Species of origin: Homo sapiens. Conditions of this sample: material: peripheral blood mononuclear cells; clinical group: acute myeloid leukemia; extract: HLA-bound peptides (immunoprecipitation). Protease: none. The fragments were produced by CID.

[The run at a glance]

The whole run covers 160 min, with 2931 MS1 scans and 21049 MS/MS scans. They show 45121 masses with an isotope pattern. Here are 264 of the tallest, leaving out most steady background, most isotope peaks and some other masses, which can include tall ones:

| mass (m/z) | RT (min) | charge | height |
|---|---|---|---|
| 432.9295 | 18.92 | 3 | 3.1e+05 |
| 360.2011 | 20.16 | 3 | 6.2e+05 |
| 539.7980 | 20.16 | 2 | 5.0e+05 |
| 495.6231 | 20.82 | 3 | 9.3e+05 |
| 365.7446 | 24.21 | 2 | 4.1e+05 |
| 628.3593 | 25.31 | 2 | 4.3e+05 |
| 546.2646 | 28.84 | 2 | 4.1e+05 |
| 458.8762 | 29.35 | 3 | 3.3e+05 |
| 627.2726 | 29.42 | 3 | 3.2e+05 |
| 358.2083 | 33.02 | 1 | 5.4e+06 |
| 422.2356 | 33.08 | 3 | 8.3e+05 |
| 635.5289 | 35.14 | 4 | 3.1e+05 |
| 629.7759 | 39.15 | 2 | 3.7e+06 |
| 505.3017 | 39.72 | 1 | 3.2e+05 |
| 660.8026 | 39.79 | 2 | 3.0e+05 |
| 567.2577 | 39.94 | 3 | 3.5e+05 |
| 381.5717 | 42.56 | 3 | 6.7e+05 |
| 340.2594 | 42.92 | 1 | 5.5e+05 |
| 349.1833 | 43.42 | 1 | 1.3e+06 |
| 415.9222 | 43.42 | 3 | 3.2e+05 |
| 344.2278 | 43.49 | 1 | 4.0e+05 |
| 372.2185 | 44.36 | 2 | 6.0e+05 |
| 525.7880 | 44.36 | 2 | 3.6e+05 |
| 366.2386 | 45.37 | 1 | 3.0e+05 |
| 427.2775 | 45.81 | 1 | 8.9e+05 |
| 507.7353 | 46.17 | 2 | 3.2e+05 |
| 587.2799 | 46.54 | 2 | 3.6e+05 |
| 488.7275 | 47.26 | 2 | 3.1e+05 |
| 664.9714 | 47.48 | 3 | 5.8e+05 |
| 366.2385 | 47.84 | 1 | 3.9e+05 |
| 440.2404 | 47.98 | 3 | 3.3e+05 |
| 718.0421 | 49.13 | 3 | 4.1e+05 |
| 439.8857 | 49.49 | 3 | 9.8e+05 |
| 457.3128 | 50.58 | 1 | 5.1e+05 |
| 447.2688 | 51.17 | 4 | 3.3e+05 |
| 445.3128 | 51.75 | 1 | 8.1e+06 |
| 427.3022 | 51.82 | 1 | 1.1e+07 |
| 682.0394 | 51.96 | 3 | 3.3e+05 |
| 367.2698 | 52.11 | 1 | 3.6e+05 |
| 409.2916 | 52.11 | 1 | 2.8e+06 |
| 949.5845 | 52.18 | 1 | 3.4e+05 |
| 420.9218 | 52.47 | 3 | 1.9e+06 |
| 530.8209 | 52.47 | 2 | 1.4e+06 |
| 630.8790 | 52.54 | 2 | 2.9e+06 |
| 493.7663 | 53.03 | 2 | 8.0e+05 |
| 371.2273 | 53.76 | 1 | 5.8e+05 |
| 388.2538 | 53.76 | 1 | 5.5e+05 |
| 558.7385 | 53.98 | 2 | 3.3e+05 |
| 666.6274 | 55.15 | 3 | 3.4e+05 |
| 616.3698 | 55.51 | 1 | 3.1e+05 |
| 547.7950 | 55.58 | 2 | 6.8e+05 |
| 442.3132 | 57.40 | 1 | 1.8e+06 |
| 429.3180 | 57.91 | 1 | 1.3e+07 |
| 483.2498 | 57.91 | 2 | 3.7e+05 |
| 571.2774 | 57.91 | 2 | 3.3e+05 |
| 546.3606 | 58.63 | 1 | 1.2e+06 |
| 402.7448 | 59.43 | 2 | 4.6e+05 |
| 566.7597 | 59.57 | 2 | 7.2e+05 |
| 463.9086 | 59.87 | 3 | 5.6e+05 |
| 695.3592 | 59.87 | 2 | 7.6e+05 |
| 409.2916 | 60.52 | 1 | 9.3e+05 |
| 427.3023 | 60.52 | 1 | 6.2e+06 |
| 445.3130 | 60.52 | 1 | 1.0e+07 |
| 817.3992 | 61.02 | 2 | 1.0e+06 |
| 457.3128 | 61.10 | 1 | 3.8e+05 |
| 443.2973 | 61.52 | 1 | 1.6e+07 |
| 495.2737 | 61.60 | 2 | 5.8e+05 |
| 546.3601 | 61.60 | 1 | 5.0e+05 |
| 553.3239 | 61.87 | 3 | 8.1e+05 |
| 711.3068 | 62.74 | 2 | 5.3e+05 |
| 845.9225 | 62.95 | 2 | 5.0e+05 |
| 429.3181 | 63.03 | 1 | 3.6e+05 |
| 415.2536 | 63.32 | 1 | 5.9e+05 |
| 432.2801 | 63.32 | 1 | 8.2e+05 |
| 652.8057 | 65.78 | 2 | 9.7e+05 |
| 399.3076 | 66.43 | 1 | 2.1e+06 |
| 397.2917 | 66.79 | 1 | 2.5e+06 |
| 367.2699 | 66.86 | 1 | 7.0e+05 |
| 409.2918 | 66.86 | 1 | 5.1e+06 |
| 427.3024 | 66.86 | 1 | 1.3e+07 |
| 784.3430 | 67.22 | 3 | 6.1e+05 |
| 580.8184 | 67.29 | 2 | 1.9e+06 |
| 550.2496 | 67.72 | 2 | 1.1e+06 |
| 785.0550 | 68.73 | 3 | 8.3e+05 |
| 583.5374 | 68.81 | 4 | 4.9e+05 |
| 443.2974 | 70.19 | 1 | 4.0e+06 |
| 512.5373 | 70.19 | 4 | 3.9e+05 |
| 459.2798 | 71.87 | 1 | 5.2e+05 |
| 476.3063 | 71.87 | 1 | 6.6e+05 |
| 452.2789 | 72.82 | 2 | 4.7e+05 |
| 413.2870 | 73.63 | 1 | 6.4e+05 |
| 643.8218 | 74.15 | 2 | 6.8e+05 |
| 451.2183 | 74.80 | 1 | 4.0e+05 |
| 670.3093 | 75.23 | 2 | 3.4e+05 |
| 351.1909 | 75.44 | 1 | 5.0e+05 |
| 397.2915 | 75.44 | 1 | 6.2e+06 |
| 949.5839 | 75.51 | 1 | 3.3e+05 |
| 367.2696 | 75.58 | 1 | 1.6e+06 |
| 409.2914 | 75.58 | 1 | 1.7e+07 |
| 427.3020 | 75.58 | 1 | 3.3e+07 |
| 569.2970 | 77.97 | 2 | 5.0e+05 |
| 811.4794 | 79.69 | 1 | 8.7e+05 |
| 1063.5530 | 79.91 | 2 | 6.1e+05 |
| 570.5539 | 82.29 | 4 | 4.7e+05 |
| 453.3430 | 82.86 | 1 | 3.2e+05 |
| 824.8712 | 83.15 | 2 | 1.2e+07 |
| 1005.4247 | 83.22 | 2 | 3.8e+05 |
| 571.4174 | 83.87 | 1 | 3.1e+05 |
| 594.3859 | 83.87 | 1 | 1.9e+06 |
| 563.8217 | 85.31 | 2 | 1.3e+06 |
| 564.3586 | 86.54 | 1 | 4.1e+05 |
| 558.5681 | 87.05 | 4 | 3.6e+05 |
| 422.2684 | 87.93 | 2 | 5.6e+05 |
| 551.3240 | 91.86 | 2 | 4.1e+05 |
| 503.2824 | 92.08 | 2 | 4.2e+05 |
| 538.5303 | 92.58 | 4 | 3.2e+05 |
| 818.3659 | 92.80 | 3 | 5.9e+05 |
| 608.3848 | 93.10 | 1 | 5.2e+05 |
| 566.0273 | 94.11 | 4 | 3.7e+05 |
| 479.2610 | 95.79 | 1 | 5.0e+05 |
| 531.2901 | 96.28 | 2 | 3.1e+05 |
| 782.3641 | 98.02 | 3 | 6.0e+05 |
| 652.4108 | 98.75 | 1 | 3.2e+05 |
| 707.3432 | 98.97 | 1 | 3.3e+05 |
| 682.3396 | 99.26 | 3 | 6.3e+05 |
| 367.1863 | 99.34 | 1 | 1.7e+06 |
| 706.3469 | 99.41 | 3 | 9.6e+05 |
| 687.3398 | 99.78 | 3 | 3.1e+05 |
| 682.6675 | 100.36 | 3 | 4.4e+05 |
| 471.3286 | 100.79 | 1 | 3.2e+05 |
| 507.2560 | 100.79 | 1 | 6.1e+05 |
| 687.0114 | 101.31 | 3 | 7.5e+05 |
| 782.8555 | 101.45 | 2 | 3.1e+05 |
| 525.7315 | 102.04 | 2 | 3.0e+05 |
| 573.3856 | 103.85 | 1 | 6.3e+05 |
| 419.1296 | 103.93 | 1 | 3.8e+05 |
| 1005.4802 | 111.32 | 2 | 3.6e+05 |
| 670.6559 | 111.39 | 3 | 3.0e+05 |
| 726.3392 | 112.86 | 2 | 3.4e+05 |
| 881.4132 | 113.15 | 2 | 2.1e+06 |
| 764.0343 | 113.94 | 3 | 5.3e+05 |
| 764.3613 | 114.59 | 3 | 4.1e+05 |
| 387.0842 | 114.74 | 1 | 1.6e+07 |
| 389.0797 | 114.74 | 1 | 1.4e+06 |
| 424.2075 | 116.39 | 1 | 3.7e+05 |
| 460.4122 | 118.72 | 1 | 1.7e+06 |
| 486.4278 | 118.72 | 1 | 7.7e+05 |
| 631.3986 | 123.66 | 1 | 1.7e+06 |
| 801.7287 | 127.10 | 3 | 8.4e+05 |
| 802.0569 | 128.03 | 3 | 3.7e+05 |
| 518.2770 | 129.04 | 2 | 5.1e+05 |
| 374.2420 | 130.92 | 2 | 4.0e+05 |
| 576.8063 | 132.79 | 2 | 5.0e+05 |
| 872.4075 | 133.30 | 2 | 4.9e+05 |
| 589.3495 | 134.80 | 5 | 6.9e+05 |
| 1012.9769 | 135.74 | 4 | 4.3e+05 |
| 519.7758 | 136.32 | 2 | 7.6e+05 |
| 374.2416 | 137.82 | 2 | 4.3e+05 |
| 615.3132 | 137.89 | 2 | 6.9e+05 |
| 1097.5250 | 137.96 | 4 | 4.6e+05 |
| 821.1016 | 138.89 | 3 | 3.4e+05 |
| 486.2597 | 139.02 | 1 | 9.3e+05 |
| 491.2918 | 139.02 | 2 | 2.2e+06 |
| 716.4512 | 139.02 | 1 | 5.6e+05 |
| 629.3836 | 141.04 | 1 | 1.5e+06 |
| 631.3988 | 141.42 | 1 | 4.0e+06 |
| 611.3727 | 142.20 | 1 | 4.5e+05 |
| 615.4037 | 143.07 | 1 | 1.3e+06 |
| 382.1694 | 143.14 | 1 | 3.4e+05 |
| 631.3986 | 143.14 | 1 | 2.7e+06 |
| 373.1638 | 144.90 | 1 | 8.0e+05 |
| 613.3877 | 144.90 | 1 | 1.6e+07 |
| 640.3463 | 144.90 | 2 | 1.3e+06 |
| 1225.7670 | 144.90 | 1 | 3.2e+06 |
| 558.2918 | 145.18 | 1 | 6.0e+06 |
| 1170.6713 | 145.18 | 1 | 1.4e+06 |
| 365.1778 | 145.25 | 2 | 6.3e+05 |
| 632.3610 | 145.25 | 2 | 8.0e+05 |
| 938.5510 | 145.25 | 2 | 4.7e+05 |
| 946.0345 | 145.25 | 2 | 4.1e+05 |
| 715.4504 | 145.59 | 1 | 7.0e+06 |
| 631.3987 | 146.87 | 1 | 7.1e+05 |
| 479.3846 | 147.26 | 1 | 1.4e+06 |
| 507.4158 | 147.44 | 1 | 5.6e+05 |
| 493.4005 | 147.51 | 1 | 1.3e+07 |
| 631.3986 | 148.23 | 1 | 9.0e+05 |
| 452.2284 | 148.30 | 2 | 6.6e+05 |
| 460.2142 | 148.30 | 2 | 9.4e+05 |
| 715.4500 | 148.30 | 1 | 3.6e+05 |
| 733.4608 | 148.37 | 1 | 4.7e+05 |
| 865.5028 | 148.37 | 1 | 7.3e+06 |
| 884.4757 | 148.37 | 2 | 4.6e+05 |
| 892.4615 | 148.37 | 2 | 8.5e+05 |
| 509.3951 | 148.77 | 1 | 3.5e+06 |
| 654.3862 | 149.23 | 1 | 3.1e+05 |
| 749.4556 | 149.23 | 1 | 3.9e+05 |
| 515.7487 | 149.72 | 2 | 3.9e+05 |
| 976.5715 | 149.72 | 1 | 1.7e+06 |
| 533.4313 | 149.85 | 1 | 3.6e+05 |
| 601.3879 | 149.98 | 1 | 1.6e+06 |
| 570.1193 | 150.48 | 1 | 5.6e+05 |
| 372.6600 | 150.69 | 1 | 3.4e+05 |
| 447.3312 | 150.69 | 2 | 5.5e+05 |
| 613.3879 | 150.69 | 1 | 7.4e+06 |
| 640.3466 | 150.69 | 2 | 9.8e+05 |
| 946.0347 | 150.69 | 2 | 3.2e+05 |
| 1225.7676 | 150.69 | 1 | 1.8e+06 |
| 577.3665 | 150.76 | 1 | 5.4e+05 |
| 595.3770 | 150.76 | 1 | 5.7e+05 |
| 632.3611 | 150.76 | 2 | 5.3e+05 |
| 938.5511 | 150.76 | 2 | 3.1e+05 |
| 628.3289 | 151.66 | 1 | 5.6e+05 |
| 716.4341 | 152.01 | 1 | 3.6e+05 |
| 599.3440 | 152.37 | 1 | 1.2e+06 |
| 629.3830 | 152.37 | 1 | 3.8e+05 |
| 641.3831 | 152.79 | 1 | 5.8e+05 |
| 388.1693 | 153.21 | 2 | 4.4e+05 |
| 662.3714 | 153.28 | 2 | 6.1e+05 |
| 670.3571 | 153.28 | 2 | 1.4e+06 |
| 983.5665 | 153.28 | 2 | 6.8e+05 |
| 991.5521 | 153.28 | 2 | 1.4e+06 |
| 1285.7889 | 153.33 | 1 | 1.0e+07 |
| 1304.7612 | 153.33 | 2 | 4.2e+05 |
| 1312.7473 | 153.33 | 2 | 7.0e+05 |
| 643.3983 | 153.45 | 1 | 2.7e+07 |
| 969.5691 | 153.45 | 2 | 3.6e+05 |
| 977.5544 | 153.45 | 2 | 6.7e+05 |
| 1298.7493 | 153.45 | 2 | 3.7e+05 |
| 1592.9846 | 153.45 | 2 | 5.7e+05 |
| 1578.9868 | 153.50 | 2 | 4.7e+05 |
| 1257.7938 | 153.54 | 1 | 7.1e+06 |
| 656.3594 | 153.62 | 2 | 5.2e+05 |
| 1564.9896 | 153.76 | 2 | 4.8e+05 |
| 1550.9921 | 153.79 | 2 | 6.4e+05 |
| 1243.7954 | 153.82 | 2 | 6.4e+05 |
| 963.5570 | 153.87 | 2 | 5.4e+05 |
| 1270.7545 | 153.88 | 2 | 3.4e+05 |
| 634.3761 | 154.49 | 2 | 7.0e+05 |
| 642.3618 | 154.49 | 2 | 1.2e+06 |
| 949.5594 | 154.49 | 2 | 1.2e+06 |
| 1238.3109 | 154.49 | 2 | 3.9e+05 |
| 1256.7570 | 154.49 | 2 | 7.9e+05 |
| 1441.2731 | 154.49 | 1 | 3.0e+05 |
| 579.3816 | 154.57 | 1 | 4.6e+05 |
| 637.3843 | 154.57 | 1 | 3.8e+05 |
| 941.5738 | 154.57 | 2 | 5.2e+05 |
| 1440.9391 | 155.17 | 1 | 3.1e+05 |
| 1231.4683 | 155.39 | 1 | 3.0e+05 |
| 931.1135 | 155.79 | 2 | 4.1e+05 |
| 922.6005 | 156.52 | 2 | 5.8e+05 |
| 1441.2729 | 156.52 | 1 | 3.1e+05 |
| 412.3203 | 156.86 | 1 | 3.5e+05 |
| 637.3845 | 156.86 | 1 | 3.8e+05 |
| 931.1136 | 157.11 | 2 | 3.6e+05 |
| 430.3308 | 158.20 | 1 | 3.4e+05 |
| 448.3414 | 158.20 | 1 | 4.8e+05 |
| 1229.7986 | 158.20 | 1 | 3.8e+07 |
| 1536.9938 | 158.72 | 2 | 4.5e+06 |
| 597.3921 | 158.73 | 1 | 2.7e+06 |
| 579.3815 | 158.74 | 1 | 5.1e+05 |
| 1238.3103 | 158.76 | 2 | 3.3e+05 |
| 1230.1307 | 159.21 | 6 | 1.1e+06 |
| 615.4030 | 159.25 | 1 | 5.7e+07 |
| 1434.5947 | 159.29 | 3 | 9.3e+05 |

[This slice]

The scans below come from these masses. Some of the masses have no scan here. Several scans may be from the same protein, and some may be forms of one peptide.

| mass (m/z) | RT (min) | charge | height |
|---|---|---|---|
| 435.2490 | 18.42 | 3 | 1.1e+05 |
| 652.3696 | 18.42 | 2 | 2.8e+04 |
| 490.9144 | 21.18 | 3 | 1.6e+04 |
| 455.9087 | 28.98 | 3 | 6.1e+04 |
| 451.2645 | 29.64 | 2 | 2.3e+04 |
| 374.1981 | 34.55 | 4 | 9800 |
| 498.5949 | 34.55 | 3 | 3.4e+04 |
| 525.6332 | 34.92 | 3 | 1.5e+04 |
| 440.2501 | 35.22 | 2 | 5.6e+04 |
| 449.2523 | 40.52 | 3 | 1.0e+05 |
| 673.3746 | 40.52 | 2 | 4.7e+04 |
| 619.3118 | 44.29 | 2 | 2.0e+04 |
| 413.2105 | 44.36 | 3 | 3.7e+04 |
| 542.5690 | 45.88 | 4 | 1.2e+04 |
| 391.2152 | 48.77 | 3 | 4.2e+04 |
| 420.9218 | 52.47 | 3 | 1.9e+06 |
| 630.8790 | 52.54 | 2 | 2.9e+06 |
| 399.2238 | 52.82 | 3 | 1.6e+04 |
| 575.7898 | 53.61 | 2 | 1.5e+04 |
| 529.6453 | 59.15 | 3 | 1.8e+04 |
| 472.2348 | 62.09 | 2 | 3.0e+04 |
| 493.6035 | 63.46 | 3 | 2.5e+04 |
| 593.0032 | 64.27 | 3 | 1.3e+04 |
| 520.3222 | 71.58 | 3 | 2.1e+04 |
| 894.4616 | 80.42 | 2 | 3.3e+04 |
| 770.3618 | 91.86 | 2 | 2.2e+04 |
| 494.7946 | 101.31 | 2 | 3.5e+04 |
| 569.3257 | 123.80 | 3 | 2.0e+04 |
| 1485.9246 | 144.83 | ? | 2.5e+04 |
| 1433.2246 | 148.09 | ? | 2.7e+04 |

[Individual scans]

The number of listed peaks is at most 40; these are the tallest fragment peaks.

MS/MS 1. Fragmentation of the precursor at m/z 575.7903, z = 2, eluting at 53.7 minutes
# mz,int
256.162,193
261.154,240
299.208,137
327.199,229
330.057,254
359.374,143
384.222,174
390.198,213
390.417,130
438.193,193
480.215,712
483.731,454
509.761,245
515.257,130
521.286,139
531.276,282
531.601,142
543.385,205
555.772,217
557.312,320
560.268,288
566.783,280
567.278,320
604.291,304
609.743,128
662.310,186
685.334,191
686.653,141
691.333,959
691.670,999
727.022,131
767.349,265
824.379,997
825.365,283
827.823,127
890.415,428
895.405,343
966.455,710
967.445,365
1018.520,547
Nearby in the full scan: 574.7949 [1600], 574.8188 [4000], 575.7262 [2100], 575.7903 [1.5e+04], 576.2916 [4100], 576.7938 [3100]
Assignments: y2 (261.154), y3 (390.198), y5 (604.291), y6 (767.349), y7 (824.379), y8 (895.405), y9 (966.455), y9^2+ (483.731), b3 (256.162), b4 (327.199), b5 (384.222), b7 (662.310), b9 (890.415), b10 (1018.520), b10^2+ (509.761), a4 (299.208), parent-18^2+ (566.783), parent-17^2+ (567.278)
Candidate: LAAAGYDVEKN - high, 99%

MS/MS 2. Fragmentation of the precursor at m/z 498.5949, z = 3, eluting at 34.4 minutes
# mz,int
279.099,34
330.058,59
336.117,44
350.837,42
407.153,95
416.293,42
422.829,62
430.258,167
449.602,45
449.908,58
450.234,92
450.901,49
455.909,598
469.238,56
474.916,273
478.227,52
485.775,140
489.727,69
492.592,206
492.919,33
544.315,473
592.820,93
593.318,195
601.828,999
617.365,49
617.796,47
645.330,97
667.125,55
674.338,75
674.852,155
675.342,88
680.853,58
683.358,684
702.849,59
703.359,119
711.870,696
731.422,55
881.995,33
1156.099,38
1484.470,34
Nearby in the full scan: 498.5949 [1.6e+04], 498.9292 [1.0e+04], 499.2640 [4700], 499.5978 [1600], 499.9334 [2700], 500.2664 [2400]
Assignments: y3 (416.293), y5 (617.365), y6 (731.422), y7^2+ (430.258), y9^2+ (544.315), y10^2+ (601.828), y11^2+ (683.358), y11^3+ (455.909), y12^2+ (711.870), y12^3+ (474.916), b4 (407.153), b11^2+ (617.796), b12^2+ (674.338), y8-18^2+ (485.775), y10-18^2+ (592.820), y10-17^2+ (593.318), y11-17^2+ (674.852), y12-17^2+ (703.359), parent-18^3+ (492.592), parent-17^3+ (492.919), internal YD (279.099), internal GYD (336.117)
Candidate: AGYDVEKNNSRIK - high, 99%

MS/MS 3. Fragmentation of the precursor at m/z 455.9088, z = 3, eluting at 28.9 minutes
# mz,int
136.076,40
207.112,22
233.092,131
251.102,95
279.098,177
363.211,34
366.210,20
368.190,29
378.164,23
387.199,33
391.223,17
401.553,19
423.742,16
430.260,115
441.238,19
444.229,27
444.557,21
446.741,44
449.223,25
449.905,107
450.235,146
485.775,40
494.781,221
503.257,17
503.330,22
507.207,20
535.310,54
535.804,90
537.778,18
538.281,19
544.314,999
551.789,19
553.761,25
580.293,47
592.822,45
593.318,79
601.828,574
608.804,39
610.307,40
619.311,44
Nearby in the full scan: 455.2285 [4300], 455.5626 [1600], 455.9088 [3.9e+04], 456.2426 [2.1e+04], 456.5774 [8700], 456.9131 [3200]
Compared with scan 2, this peptide measures about 128.06 Da lighter. Recurring here: scan 2's y7^2+, y9^2+ and y10^2+. Moved by the same mass, divided by the ion's charge: that scan's b4 to 279.098 (b2 here), b11^2+ to 553.761 (b9^2+ here), b12^2+ to 610.307 (b10^2+ here).
Assignments: y4 (503.330), y6^2+ (366.210), y7^2+ (430.260), y8^2+ (494.781), y9^2+ (544.314), y9^3+ (363.211), y10^2+ (601.828), y10^3+ (401.553), b2 (279.098), b3 (378.164), b4 (507.207), b9^2+ (553.761), b10^2+ (610.307), y8-18^2+ (485.775), y9-18^2+ (535.310), y9-17^2+ (535.804), y10-18^2+ (592.822), y10-17^2+ (593.318), a2 (251.102), parent-18^3+ (449.905), parent-17^3+ (450.235), Y immonium (136.076)
Candidate: YDVEKNNSRIK - high, 99%

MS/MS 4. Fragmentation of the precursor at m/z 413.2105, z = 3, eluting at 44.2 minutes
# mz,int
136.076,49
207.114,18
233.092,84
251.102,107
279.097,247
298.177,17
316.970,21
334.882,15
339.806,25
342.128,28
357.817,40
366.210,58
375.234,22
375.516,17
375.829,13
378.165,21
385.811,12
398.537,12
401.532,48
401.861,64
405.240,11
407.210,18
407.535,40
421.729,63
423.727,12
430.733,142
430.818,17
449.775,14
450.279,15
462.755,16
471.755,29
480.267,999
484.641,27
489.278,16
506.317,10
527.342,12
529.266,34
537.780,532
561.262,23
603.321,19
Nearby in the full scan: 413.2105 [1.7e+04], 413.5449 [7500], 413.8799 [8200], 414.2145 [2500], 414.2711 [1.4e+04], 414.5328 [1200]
Relative to scan 3, this peptide measures about 128.09 Da lighter. The peaks in common include that scan's b2 and b3. Moved by the same mass, divided by the ion's charge: scan 3's y4 to 375.234 (y3 here), y7^2+ to 366.210 (y6^2+ here), y8^2+ to 430.733 (y7^2+ here), y9^2+ to 480.267 (y8^2+ here), y10^2+ to 537.780 (y9^2+ here).
Assignments: y3 (375.234), y4 (489.278), y5 (603.321), y6^2+ (366.210), y7^2+ (430.733), y8^2+ (480.267), y9^2+ (537.780), b2 (279.097), b3 (378.165), y7-18^2+ (421.729), y8-17^2+ (471.755), y9-17^2+ (529.266), a2 (251.102), parent-18^3+ (407.210), parent-17^3+ (407.535), Y immonium (136.076)
Candidate: YDVEKNNSRI - high, 99%

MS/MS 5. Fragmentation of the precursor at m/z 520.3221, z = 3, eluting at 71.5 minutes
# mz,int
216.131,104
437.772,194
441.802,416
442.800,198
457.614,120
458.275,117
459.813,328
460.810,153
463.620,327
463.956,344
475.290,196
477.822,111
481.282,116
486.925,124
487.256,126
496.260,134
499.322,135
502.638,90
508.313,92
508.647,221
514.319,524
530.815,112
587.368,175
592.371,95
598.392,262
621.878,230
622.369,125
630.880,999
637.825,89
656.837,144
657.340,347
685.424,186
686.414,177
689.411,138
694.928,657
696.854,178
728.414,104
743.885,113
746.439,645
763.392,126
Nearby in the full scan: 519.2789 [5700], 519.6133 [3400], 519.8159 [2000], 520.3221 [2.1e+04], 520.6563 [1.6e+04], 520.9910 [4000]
Assignments: y4 (475.290), y6 (689.411), y7 (746.439), y8^2+ (437.772), y9^2+ (481.282), y10^2+ (530.815), y11^2+ (587.368), y12^2+ (630.880), y13^2+ (694.928), y13^3+ (463.620), b5 (499.322), b6 (598.392), b7 (685.424), b12^2+ (592.371), y12-18^2+ (621.878), y12-17^2+ (622.369), y13-17^2+ (686.414), parent-18^3+ (514.319), y13^3+ 13C (463.956)
Candidate: GLKSLVSKGTLVQTK - low, 50%; alternatively GIKSLVSKGTLVQTK - low, 50%

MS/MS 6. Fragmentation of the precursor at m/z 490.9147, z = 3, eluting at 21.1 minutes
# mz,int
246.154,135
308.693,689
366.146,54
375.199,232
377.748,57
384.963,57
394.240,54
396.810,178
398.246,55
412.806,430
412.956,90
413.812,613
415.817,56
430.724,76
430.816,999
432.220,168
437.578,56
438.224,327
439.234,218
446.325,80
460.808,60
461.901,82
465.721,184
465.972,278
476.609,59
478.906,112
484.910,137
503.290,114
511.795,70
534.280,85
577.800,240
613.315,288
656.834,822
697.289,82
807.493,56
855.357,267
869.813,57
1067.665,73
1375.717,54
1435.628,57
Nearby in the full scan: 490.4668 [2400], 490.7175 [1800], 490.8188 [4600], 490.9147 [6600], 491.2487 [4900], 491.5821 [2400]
Assignments: y2 (246.154), y3 (375.199), y4 (503.290), y5^2+ (308.693), y9^2+ (534.280), y10^2+ (577.800), y11^2+ (613.315), y12^2+ (656.834), y12^3+ (438.224), y13^3+ (461.901), b9 (855.357), parent-18^3+ (484.910)
Candidate: SASASHQADIKEAR - high, 99%

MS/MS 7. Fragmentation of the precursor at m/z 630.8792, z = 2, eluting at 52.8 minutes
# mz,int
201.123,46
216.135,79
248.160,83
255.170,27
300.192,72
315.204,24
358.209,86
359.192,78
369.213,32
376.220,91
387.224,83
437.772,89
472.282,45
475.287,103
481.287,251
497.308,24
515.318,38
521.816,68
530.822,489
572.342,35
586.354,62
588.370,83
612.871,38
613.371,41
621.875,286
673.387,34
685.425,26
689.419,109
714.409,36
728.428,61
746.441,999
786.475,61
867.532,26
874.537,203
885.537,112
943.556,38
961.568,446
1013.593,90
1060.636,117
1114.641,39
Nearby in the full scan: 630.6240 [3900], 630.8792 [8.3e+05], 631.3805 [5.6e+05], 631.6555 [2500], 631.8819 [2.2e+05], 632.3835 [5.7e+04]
Assignments: y2 (248.160), y3 (376.220), y4 (475.287), y5 (588.370), y6 (689.419), y7 (746.441), y8 (874.537), y8^2+ (437.772), y9 (961.568), y9^2+ (481.287), y10 (1060.636), y10^2+ (530.822), b2 (201.123), b3 (300.192), b4 (387.224), b5 (515.318), b6 (572.342), b7 (673.387), b8 (786.475), b9 (885.537), b10 (1013.593), b11 (1114.641), y3-18 (358.209), y3-17 (359.192), y7-18 (728.428), y9-18 (943.556), y9-18^2+ (472.282), y10-18^2+ (521.816), b4-18 (369.213), b5-18 (497.308), b9-18 (867.532), parent-18^2+ (621.875), internal SK (216.135), internal VSK (315.204)
Candidate: SLVSKGTLVQTK - high, 99%

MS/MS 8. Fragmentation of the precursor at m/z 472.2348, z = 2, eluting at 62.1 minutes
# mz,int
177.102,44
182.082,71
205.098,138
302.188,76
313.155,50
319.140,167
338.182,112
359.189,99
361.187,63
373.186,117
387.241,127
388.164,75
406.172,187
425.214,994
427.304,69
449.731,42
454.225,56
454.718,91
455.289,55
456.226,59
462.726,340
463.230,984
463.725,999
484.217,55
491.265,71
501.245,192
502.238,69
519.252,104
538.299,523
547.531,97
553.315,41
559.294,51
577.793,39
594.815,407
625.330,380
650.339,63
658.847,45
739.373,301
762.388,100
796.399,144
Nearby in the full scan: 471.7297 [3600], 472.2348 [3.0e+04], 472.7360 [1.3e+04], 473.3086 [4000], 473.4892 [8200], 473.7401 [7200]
Assignments: y1 (182.082), y2 (338.182), y3 (425.214), y4 (538.299), y5 (625.330), y6 (739.373), y7 (796.399), b2 (205.098), b3 (319.140), b4 (406.172), b5 (519.252), b7 (762.388), y6-18^2+ (361.187), b4-18 (388.164), b5-18 (501.245), b7-17^2+ (373.186), a2 (177.102), a5 (491.265), parent-18^2+ (463.230), parent-17^2+ (463.725)
Candidate: FGNSISRY - high, 99%

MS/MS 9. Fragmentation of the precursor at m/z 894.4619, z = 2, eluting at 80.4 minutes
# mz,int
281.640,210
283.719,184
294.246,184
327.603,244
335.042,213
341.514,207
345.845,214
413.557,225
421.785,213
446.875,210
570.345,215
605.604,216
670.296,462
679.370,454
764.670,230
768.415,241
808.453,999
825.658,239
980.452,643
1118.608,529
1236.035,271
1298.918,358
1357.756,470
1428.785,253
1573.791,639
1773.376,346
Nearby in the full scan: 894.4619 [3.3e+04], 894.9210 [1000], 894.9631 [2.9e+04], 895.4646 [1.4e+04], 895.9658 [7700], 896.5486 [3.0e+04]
Assignments: y8 (808.453), y12 (1118.608), y15 (1357.756), y15^2+ (679.370), y16 (1428.785), b7 (670.296), b11 (980.452), b17 (1573.791)
Candidate: (+42.01)-SETAPAAPAAAPPAEKAPV - fairly high, 90%

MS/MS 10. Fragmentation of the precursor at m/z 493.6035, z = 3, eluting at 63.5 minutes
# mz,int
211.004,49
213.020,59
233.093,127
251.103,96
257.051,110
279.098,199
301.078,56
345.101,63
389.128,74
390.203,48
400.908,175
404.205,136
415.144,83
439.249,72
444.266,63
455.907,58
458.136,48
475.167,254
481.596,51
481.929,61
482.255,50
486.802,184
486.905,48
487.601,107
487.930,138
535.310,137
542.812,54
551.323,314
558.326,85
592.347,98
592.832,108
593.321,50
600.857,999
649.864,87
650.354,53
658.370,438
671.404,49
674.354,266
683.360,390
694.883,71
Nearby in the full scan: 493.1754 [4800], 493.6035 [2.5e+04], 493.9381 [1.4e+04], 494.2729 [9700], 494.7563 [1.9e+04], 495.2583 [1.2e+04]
Relative to scan 3, the neutral mass is about 113.08 Da heavier. Recurring here: that scan's b2. Shifted by that mass, divided by the ion's charge: that scan's y7^2+ to 486.802 (y8^2+ here), y8^2+ to 551.323 (y9^2+ here), y9^2+ to 600.857 (y10^2+ here), y9^3+ to 400.908 (y10^3+ here), y10^2+ to 658.370 (y11^2+ here).
Assignments: y8^2+ (486.802), y9^2+ (551.323), y10^2+ (600.857), y10^3+ (400.908), y11^2+ (658.370), y11^3+ (439.249), b2 (279.098), b11^2+ (674.354), y9-17^2+ (542.812), y10-17^2+ (592.347), a2 (251.103), parent-18^3+ (487.601), parent-17^3+ (487.930)
Candidate: YDVEKNNSRIKL - fairly high, 90%

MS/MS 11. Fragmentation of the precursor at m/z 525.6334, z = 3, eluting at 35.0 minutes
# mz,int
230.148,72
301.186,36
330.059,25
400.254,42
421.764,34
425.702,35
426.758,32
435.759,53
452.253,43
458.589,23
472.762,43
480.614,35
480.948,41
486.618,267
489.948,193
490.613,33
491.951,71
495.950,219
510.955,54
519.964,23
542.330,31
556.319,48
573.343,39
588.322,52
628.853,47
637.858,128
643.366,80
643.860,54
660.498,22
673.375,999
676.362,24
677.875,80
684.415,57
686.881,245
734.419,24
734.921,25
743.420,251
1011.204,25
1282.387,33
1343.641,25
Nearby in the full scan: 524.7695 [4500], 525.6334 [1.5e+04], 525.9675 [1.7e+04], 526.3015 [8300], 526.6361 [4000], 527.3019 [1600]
Assignments: y12^2+ (588.322), y13^2+ (637.858), y14^2+ (673.375), y15^3+ (491.951), b2 (230.148), b3 (301.186), b4 (400.254), b6 (542.330), b13^2+ (643.366), b14^2+ (686.881), b15^2+ (743.420), y13-18^2+ (628.853), b11-18^2+ (556.319), b14-18^2+ (677.875), b15-18^2+ (734.419), parent-17^3+ (519.964), b15-18^2+ 13C (734.921)
Candidate: TKAVAASKERSGVSLA - fairly high, 90%

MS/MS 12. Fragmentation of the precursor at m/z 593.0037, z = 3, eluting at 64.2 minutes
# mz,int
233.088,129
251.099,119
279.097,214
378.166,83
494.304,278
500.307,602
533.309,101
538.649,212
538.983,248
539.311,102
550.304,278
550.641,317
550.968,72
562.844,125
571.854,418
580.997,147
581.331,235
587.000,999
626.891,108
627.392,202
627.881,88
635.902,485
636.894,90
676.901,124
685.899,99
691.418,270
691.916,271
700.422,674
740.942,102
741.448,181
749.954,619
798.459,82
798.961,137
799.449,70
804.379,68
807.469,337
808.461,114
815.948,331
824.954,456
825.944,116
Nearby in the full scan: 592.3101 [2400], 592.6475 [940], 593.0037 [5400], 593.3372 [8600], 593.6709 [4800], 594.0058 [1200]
Assignments: y10^2+ (571.854), y11^2+ (635.902), y12^2+ (700.422), y13^2+ (749.954), y13^3+ (500.307), y14^2+ (807.469), y14^3+ (538.649), b2 (279.097), b3 (378.166), b14^2+ (815.948), y10-18^2+ (562.844), y11-18^2+ (626.891), y11-17^2+ (627.392), y12-18^2+ (691.418), y13-17^2+ (741.448), y14-18^2+ (798.459), y14-17^2+ (798.961), a2 (251.099), parent-18^3+ (587.000), y14^3+ 13C (538.983), y12-18^2+ 13C (691.916)
Candidate: YDVEKNNSRIKLGLK - low, 45%; alternatively YDVEKNNSRIKLGIK - low, 45%

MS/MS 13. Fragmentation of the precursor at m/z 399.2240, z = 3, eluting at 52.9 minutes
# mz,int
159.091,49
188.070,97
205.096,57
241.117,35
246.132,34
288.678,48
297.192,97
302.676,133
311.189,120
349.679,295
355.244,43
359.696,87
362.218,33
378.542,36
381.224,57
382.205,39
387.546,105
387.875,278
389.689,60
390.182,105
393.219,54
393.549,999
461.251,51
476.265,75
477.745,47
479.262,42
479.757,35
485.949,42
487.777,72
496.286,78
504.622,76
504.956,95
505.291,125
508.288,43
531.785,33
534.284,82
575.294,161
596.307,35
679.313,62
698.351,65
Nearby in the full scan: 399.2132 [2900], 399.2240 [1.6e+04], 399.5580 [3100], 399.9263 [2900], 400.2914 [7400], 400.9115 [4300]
Assignments: y1 (205.096), y3 (461.251), y4 (575.294), y7^2+ (477.745), y8^2+ (534.284), b4 (508.288), b5^2+ (311.189), b8^2+ (496.286), b3-17 (362.218), b4-17^2+ (246.132), b5-17^2+ (302.676), b6-17^2+ (359.696), b8-17^2+ (487.777), parent-18^3+ (393.219), parent-17^3+ (393.549), W immonium (159.091)
Candidate: KLHELNQKW - high, 99%

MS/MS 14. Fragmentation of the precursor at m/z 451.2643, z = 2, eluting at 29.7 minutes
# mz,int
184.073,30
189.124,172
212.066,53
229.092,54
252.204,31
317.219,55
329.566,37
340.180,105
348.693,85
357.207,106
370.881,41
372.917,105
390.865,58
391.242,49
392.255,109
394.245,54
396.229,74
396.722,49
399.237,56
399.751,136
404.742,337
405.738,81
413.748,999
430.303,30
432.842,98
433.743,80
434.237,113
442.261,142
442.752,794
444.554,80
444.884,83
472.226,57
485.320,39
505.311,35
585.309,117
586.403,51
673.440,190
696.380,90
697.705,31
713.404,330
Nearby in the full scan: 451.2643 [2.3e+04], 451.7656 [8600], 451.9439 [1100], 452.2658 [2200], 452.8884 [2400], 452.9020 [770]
Assignments: y2 (189.124), y3 (317.219), y4 (430.303), y5 (586.403), y6 (673.440), y7^2+ (394.245), b2 (229.092), b4 (472.226), b5 (585.309), b6 (713.404), b6^2+ (357.207), b7^2+ (413.748), b2-17 (212.066), b6-17 (696.380), b6-17^2+ (348.693), b7-18^2+ (404.742), parent-18^2+ (442.261), parent-17^2+ (442.752), internal SRIK (485.320)
Candidate: NNSRIKLG - high, 98%

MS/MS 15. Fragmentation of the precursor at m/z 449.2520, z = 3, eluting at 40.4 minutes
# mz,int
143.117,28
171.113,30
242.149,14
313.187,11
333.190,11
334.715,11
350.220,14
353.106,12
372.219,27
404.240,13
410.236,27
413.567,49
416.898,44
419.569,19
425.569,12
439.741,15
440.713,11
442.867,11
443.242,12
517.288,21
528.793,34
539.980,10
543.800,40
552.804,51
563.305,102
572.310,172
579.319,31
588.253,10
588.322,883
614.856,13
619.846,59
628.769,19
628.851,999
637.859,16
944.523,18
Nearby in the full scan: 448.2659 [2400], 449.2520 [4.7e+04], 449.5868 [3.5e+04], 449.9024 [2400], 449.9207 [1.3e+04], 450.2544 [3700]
Against scan 11, the neutral mass is about 229.14 Da lighter. The peaks in common include scan 11's y12^2+ and y13^2+. Shifted by that mass, divided by the ion's charge: scan 11's b4 to 171.113 (b2 here), b6 to 313.187 (b4 here), b13^2+ to 528.793 (b11^2+ here), b14^2+ to 572.310 (b12^2+ here), b15^2+ to 628.851 (b13^2+ here).
Assignments: y10^2+ (517.288), y11^2+ (552.804), y12^2+ (588.322), y13^2+ (637.859), b2 (171.113), b3 (242.149), b4 (313.187), b11^2+ (528.793), b12^2+ (572.310), b13^2+ (628.851), y11-18^2+ (543.800), y12-18^2+ (579.319), b12-18^2+ (563.305), b13-18^2+ (619.846), a2 (143.117)
Candidate: AVAASKERSGVSLA - high, 99%

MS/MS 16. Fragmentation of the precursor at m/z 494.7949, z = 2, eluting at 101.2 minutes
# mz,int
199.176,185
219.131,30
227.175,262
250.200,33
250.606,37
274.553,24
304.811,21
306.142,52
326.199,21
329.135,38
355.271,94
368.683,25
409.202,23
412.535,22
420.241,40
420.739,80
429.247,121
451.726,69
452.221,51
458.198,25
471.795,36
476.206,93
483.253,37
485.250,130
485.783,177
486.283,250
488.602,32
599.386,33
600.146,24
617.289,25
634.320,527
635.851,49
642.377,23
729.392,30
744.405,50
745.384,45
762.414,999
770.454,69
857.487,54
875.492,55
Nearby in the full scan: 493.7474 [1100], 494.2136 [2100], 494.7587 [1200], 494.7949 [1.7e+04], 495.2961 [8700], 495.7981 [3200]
Assignments: y2 (219.131), y6 (634.320), y7 (762.414), y8 (875.492), b2 (227.175), b3 (355.271), b5 (599.386), b7 (770.454), b8 (857.487), b8^2+ (429.247), y6-17 (617.289), y7-18 (744.405), y7-17 (745.384), b8-18^2+ (420.241), b8-17^2+ (420.739), parent-17^2+ (486.283)
Candidate: ILKPFGNSI - fairly high, 95%

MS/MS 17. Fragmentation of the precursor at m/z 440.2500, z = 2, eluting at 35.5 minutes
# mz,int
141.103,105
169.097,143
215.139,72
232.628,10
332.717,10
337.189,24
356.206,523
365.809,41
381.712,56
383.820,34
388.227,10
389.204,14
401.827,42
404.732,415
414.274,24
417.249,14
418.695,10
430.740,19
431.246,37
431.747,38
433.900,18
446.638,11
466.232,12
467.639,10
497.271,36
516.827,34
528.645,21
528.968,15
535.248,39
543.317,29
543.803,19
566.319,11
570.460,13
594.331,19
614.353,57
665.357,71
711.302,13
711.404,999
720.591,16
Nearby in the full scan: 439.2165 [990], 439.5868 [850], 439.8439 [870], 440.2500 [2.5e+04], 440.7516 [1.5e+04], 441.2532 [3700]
Assignments: y2 (215.139), y4 (414.274), y5 (543.317), y6 (614.353), y7 (711.404), y7^2+ (356.206), y8^2+ (404.732), b2 (169.097), b4 (337.189), b5 (466.232), b6 (594.331), b7 (665.357), b8^2+ (381.712), a2 (141.103), parent-18^2+ (431.246), internal PAEKA (497.271), parent-18^2+ 13C (431.747)
Candidate: APPAEKAPV - high, 99%

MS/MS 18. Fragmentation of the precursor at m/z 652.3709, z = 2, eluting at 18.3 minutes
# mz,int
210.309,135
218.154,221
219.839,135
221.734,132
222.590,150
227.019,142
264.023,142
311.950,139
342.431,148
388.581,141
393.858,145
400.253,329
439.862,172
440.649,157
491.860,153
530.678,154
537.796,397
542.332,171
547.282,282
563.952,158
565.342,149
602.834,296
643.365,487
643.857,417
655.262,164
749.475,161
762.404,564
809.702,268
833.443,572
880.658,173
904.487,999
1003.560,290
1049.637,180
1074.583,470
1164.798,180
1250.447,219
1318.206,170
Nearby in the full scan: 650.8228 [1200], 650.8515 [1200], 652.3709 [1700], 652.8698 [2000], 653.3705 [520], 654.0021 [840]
Compared with scan 11, this peptide measures about 271.15 Da lighter. Shared peaks include that scan's b4 and b6. Shifted by that mass, divided by the ion's charge: that scan's y14^2+ to 537.796 (y11^2+ here).
Assignments: y5 (547.282), y7 (762.404), y8 (833.443), y9 (904.487), y10 (1003.560), y11 (1074.583), y11^2+ (537.796), b4 (400.253), b6 (542.332), parent-18^2+ (643.365), parent-17^2+ (643.857)
Candidate: TKAVAASKERSGV - high, 99%

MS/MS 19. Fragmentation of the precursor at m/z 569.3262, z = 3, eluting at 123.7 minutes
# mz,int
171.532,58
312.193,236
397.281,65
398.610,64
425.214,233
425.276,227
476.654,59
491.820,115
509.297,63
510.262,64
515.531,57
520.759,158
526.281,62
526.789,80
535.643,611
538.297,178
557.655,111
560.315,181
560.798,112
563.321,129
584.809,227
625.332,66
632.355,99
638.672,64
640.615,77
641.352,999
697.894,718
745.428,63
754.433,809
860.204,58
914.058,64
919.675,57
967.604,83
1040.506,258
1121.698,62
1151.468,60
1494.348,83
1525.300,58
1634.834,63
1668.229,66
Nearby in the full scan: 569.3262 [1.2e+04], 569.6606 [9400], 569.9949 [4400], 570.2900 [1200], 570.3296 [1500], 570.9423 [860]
Relative to scan 8, this peptide measures about 762.50 Da heavier. Recurring here: that scan's y3, y4 and y5. Moved by the same mass: that scan's b2 to 967.604 (b9 here).
Assignments: y3 (425.214), y4 (538.297), y5 (625.332), y9 (1040.506), y9^2+ (520.759), y10^2+ (584.809), y11^2+ (641.352), y12^2+ (697.894), y13^2+ (754.433), y14^3+ (535.643), b3 (312.193), b4 (425.276), b9 (967.604), y11-18^2+ (632.355), y13-18^2+ (745.428), a4 (397.281), parent-18^3+ (563.321)
Candidate: TPLILKPFGNSISRY - high, 99%

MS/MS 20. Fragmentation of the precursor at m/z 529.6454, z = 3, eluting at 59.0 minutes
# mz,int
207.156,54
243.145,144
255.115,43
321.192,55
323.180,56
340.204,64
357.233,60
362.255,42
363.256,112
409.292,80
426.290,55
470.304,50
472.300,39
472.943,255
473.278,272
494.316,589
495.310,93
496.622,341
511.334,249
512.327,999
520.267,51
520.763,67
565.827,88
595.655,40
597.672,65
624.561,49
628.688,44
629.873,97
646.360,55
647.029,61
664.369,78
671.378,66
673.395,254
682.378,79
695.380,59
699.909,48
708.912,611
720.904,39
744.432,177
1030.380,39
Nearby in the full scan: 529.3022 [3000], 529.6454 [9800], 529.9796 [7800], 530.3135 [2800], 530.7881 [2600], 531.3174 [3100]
Assignments: y11^2+ (565.827), y12^2+ (629.873), y13^2+ (673.395), y14^2+ (708.912), y14^3+ (472.943), y15^2+ (744.432), y15^3+ (496.622), b14^2+ (664.369), b15^2+ (720.904), y14-18^2+ (699.909), y14^3+ 13C (473.278)
Candidate: VAASKERSGVSLAALK - fairly high, 90%

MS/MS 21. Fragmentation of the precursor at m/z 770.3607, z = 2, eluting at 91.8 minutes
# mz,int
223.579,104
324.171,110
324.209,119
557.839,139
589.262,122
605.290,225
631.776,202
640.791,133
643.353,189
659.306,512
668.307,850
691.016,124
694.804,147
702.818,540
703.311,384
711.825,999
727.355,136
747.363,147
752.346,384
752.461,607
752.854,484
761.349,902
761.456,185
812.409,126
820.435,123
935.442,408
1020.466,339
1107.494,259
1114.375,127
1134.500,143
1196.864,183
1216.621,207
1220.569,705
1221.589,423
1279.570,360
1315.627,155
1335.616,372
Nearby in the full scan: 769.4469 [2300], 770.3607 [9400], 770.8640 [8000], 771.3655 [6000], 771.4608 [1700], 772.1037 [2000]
Assignments: y9 (935.442), y12 (1279.570), b5 (605.290), b9 (1020.466), b10 (1107.494), b11 (1220.569), b12 (1335.616), b12^2+ (668.307), b13^2+ (711.825), y12-17^2+ (631.776), b12-18^2+ (659.306), b13-18^2+ (702.818), b13-17^2+ (703.311), parent-18^2+ (761.349)
Candidate: FLNTEDKGDSLDSV - high, 99%

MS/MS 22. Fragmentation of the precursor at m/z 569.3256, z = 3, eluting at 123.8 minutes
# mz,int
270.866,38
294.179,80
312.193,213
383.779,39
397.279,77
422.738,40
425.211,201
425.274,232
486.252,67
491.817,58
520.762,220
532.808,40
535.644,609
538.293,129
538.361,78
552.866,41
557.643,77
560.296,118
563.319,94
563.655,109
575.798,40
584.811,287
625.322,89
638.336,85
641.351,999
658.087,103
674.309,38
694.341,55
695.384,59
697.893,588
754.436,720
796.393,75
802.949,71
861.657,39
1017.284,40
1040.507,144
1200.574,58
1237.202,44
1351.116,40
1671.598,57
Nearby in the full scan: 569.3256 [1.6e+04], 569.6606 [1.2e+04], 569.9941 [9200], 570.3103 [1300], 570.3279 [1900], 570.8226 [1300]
The same precursor as scan 19 and at about the same time. The peaks in common include scan 19's y5, y9, y9^2+, y10^2+, y11^2+, y12^2+, y13^2+ and y14^3+.
Assignments: y3 (425.211), y4 (538.293), y5 (625.322), y7 (796.393), y9 (1040.507), y9^2+ (520.762), y10^2+ (584.811), y11^2+ (641.351), y12^2+ (697.893), y13^2+ (754.436), y14^2+ (802.949), y14^3+ (535.644), b3 (312.193), b4 (425.274), b5 (538.361), y10-18^2+ (575.798), b3-18 (294.179), b10-17^2+ (532.808), a4 (397.279), parent-18^3+ (563.319), parent-17^3+ (563.655)
Candidate: TPLILKPFGNSISRY - high, 99%

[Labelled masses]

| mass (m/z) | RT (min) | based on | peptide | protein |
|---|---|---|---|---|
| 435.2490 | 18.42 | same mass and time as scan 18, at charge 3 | TKAVAASKERSGV | H1-2 (or a close relative) |
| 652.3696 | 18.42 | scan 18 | TKAVAASKERSGV | H1-2 (or a close relative) |
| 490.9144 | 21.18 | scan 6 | SASASHQADIKEAR | LBR |
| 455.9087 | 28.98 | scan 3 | YDVEKNNSRIK | H1-2 (or a close relative) |
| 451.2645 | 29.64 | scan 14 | NNSRIKLG | H1-2 (or a close relative) |
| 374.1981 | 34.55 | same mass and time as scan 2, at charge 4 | AGYDVEKNNSRIK | H1-2 (or a close relative) |
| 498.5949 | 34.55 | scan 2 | AGYDVEKNNSRIK | H1-2 (or a close relative) |
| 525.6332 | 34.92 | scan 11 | TKAVAASKERSGVSLA | H1-2 (or a close relative) |
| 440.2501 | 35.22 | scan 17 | APPAEKAPV | H1-2 |
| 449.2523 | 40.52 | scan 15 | AVAASKERSGVSLA | H1-2 (or a close relative) |
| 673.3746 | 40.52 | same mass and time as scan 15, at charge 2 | AVAASKERSGVSLA | H1-2 (or a close relative) |
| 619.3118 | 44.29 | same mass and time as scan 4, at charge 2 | YDVEKNNSRI | H1-2 (or a close relative) |
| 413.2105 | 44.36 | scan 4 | YDVEKNNSRI | H1-2 (or a close relative) |
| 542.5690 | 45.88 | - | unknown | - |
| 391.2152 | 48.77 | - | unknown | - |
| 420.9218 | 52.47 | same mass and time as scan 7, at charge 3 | SLVSKGTLVQTK | H1-2 (or a close relative) |
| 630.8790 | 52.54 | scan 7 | SLVSKGTLVQTK | H1-2 (or a close relative) |
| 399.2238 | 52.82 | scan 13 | KLHELNQKW | SPTAN1 |
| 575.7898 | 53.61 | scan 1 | LAAAGYDVEKN | H1-2 (or a close relative) |
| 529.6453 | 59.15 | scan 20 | VAASKERSGVSLAALK | H1-2 (or a close relative) |
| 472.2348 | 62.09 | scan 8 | FGNSISRY | LBR |
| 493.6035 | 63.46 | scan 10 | YDVEKNNSRIKL | H1-2 (or a close relative) |
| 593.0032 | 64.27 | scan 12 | YDVEKNNSRIKLGLK (I or L uncertain) | H1-2 (or a close relative) |
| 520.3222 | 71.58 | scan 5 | GLKSLVSKGTLVQTK (I or L uncertain) | H1-2 (or a close relative) |
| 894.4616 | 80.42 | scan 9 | (+42.01)-SETAPAAPAAAPPAEKAPV | H1-2 |
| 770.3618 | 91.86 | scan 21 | FLNTEDKGDSLDSV | SPTAN1 |
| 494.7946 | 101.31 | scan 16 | ILKPFGNSI | LBR |
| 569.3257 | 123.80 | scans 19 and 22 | TPLILKPFGNSISRY | LBR |
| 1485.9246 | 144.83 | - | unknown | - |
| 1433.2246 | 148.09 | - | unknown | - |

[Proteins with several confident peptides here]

- Scans 1, 2, 3, 4, 5, 7, 9, 10, 11, 12, 14, 15, 17, 18 and 20: 15 peptides of Histone H1.2 (H1-2, P16403). These scans cover residues 2-20, 45-63 and 66-97 of its 213 residues. 13 of the peptides could also come from a close relative.
- Scans 6, 8, 16, 19 and 22: 4 peptides of Delta(14)-sterol reductase LBR (LBR, Q14739). These scans cover residues 97-110 and 118-132 of its 615 residues.
- Scans 13 and 21: 2 peptides of Spectrin alpha chain, non-erythrocytic 1 (SPTAN1, Q13813). These scans cover residues 864-872 and 1467-1480 of its 2472 residues.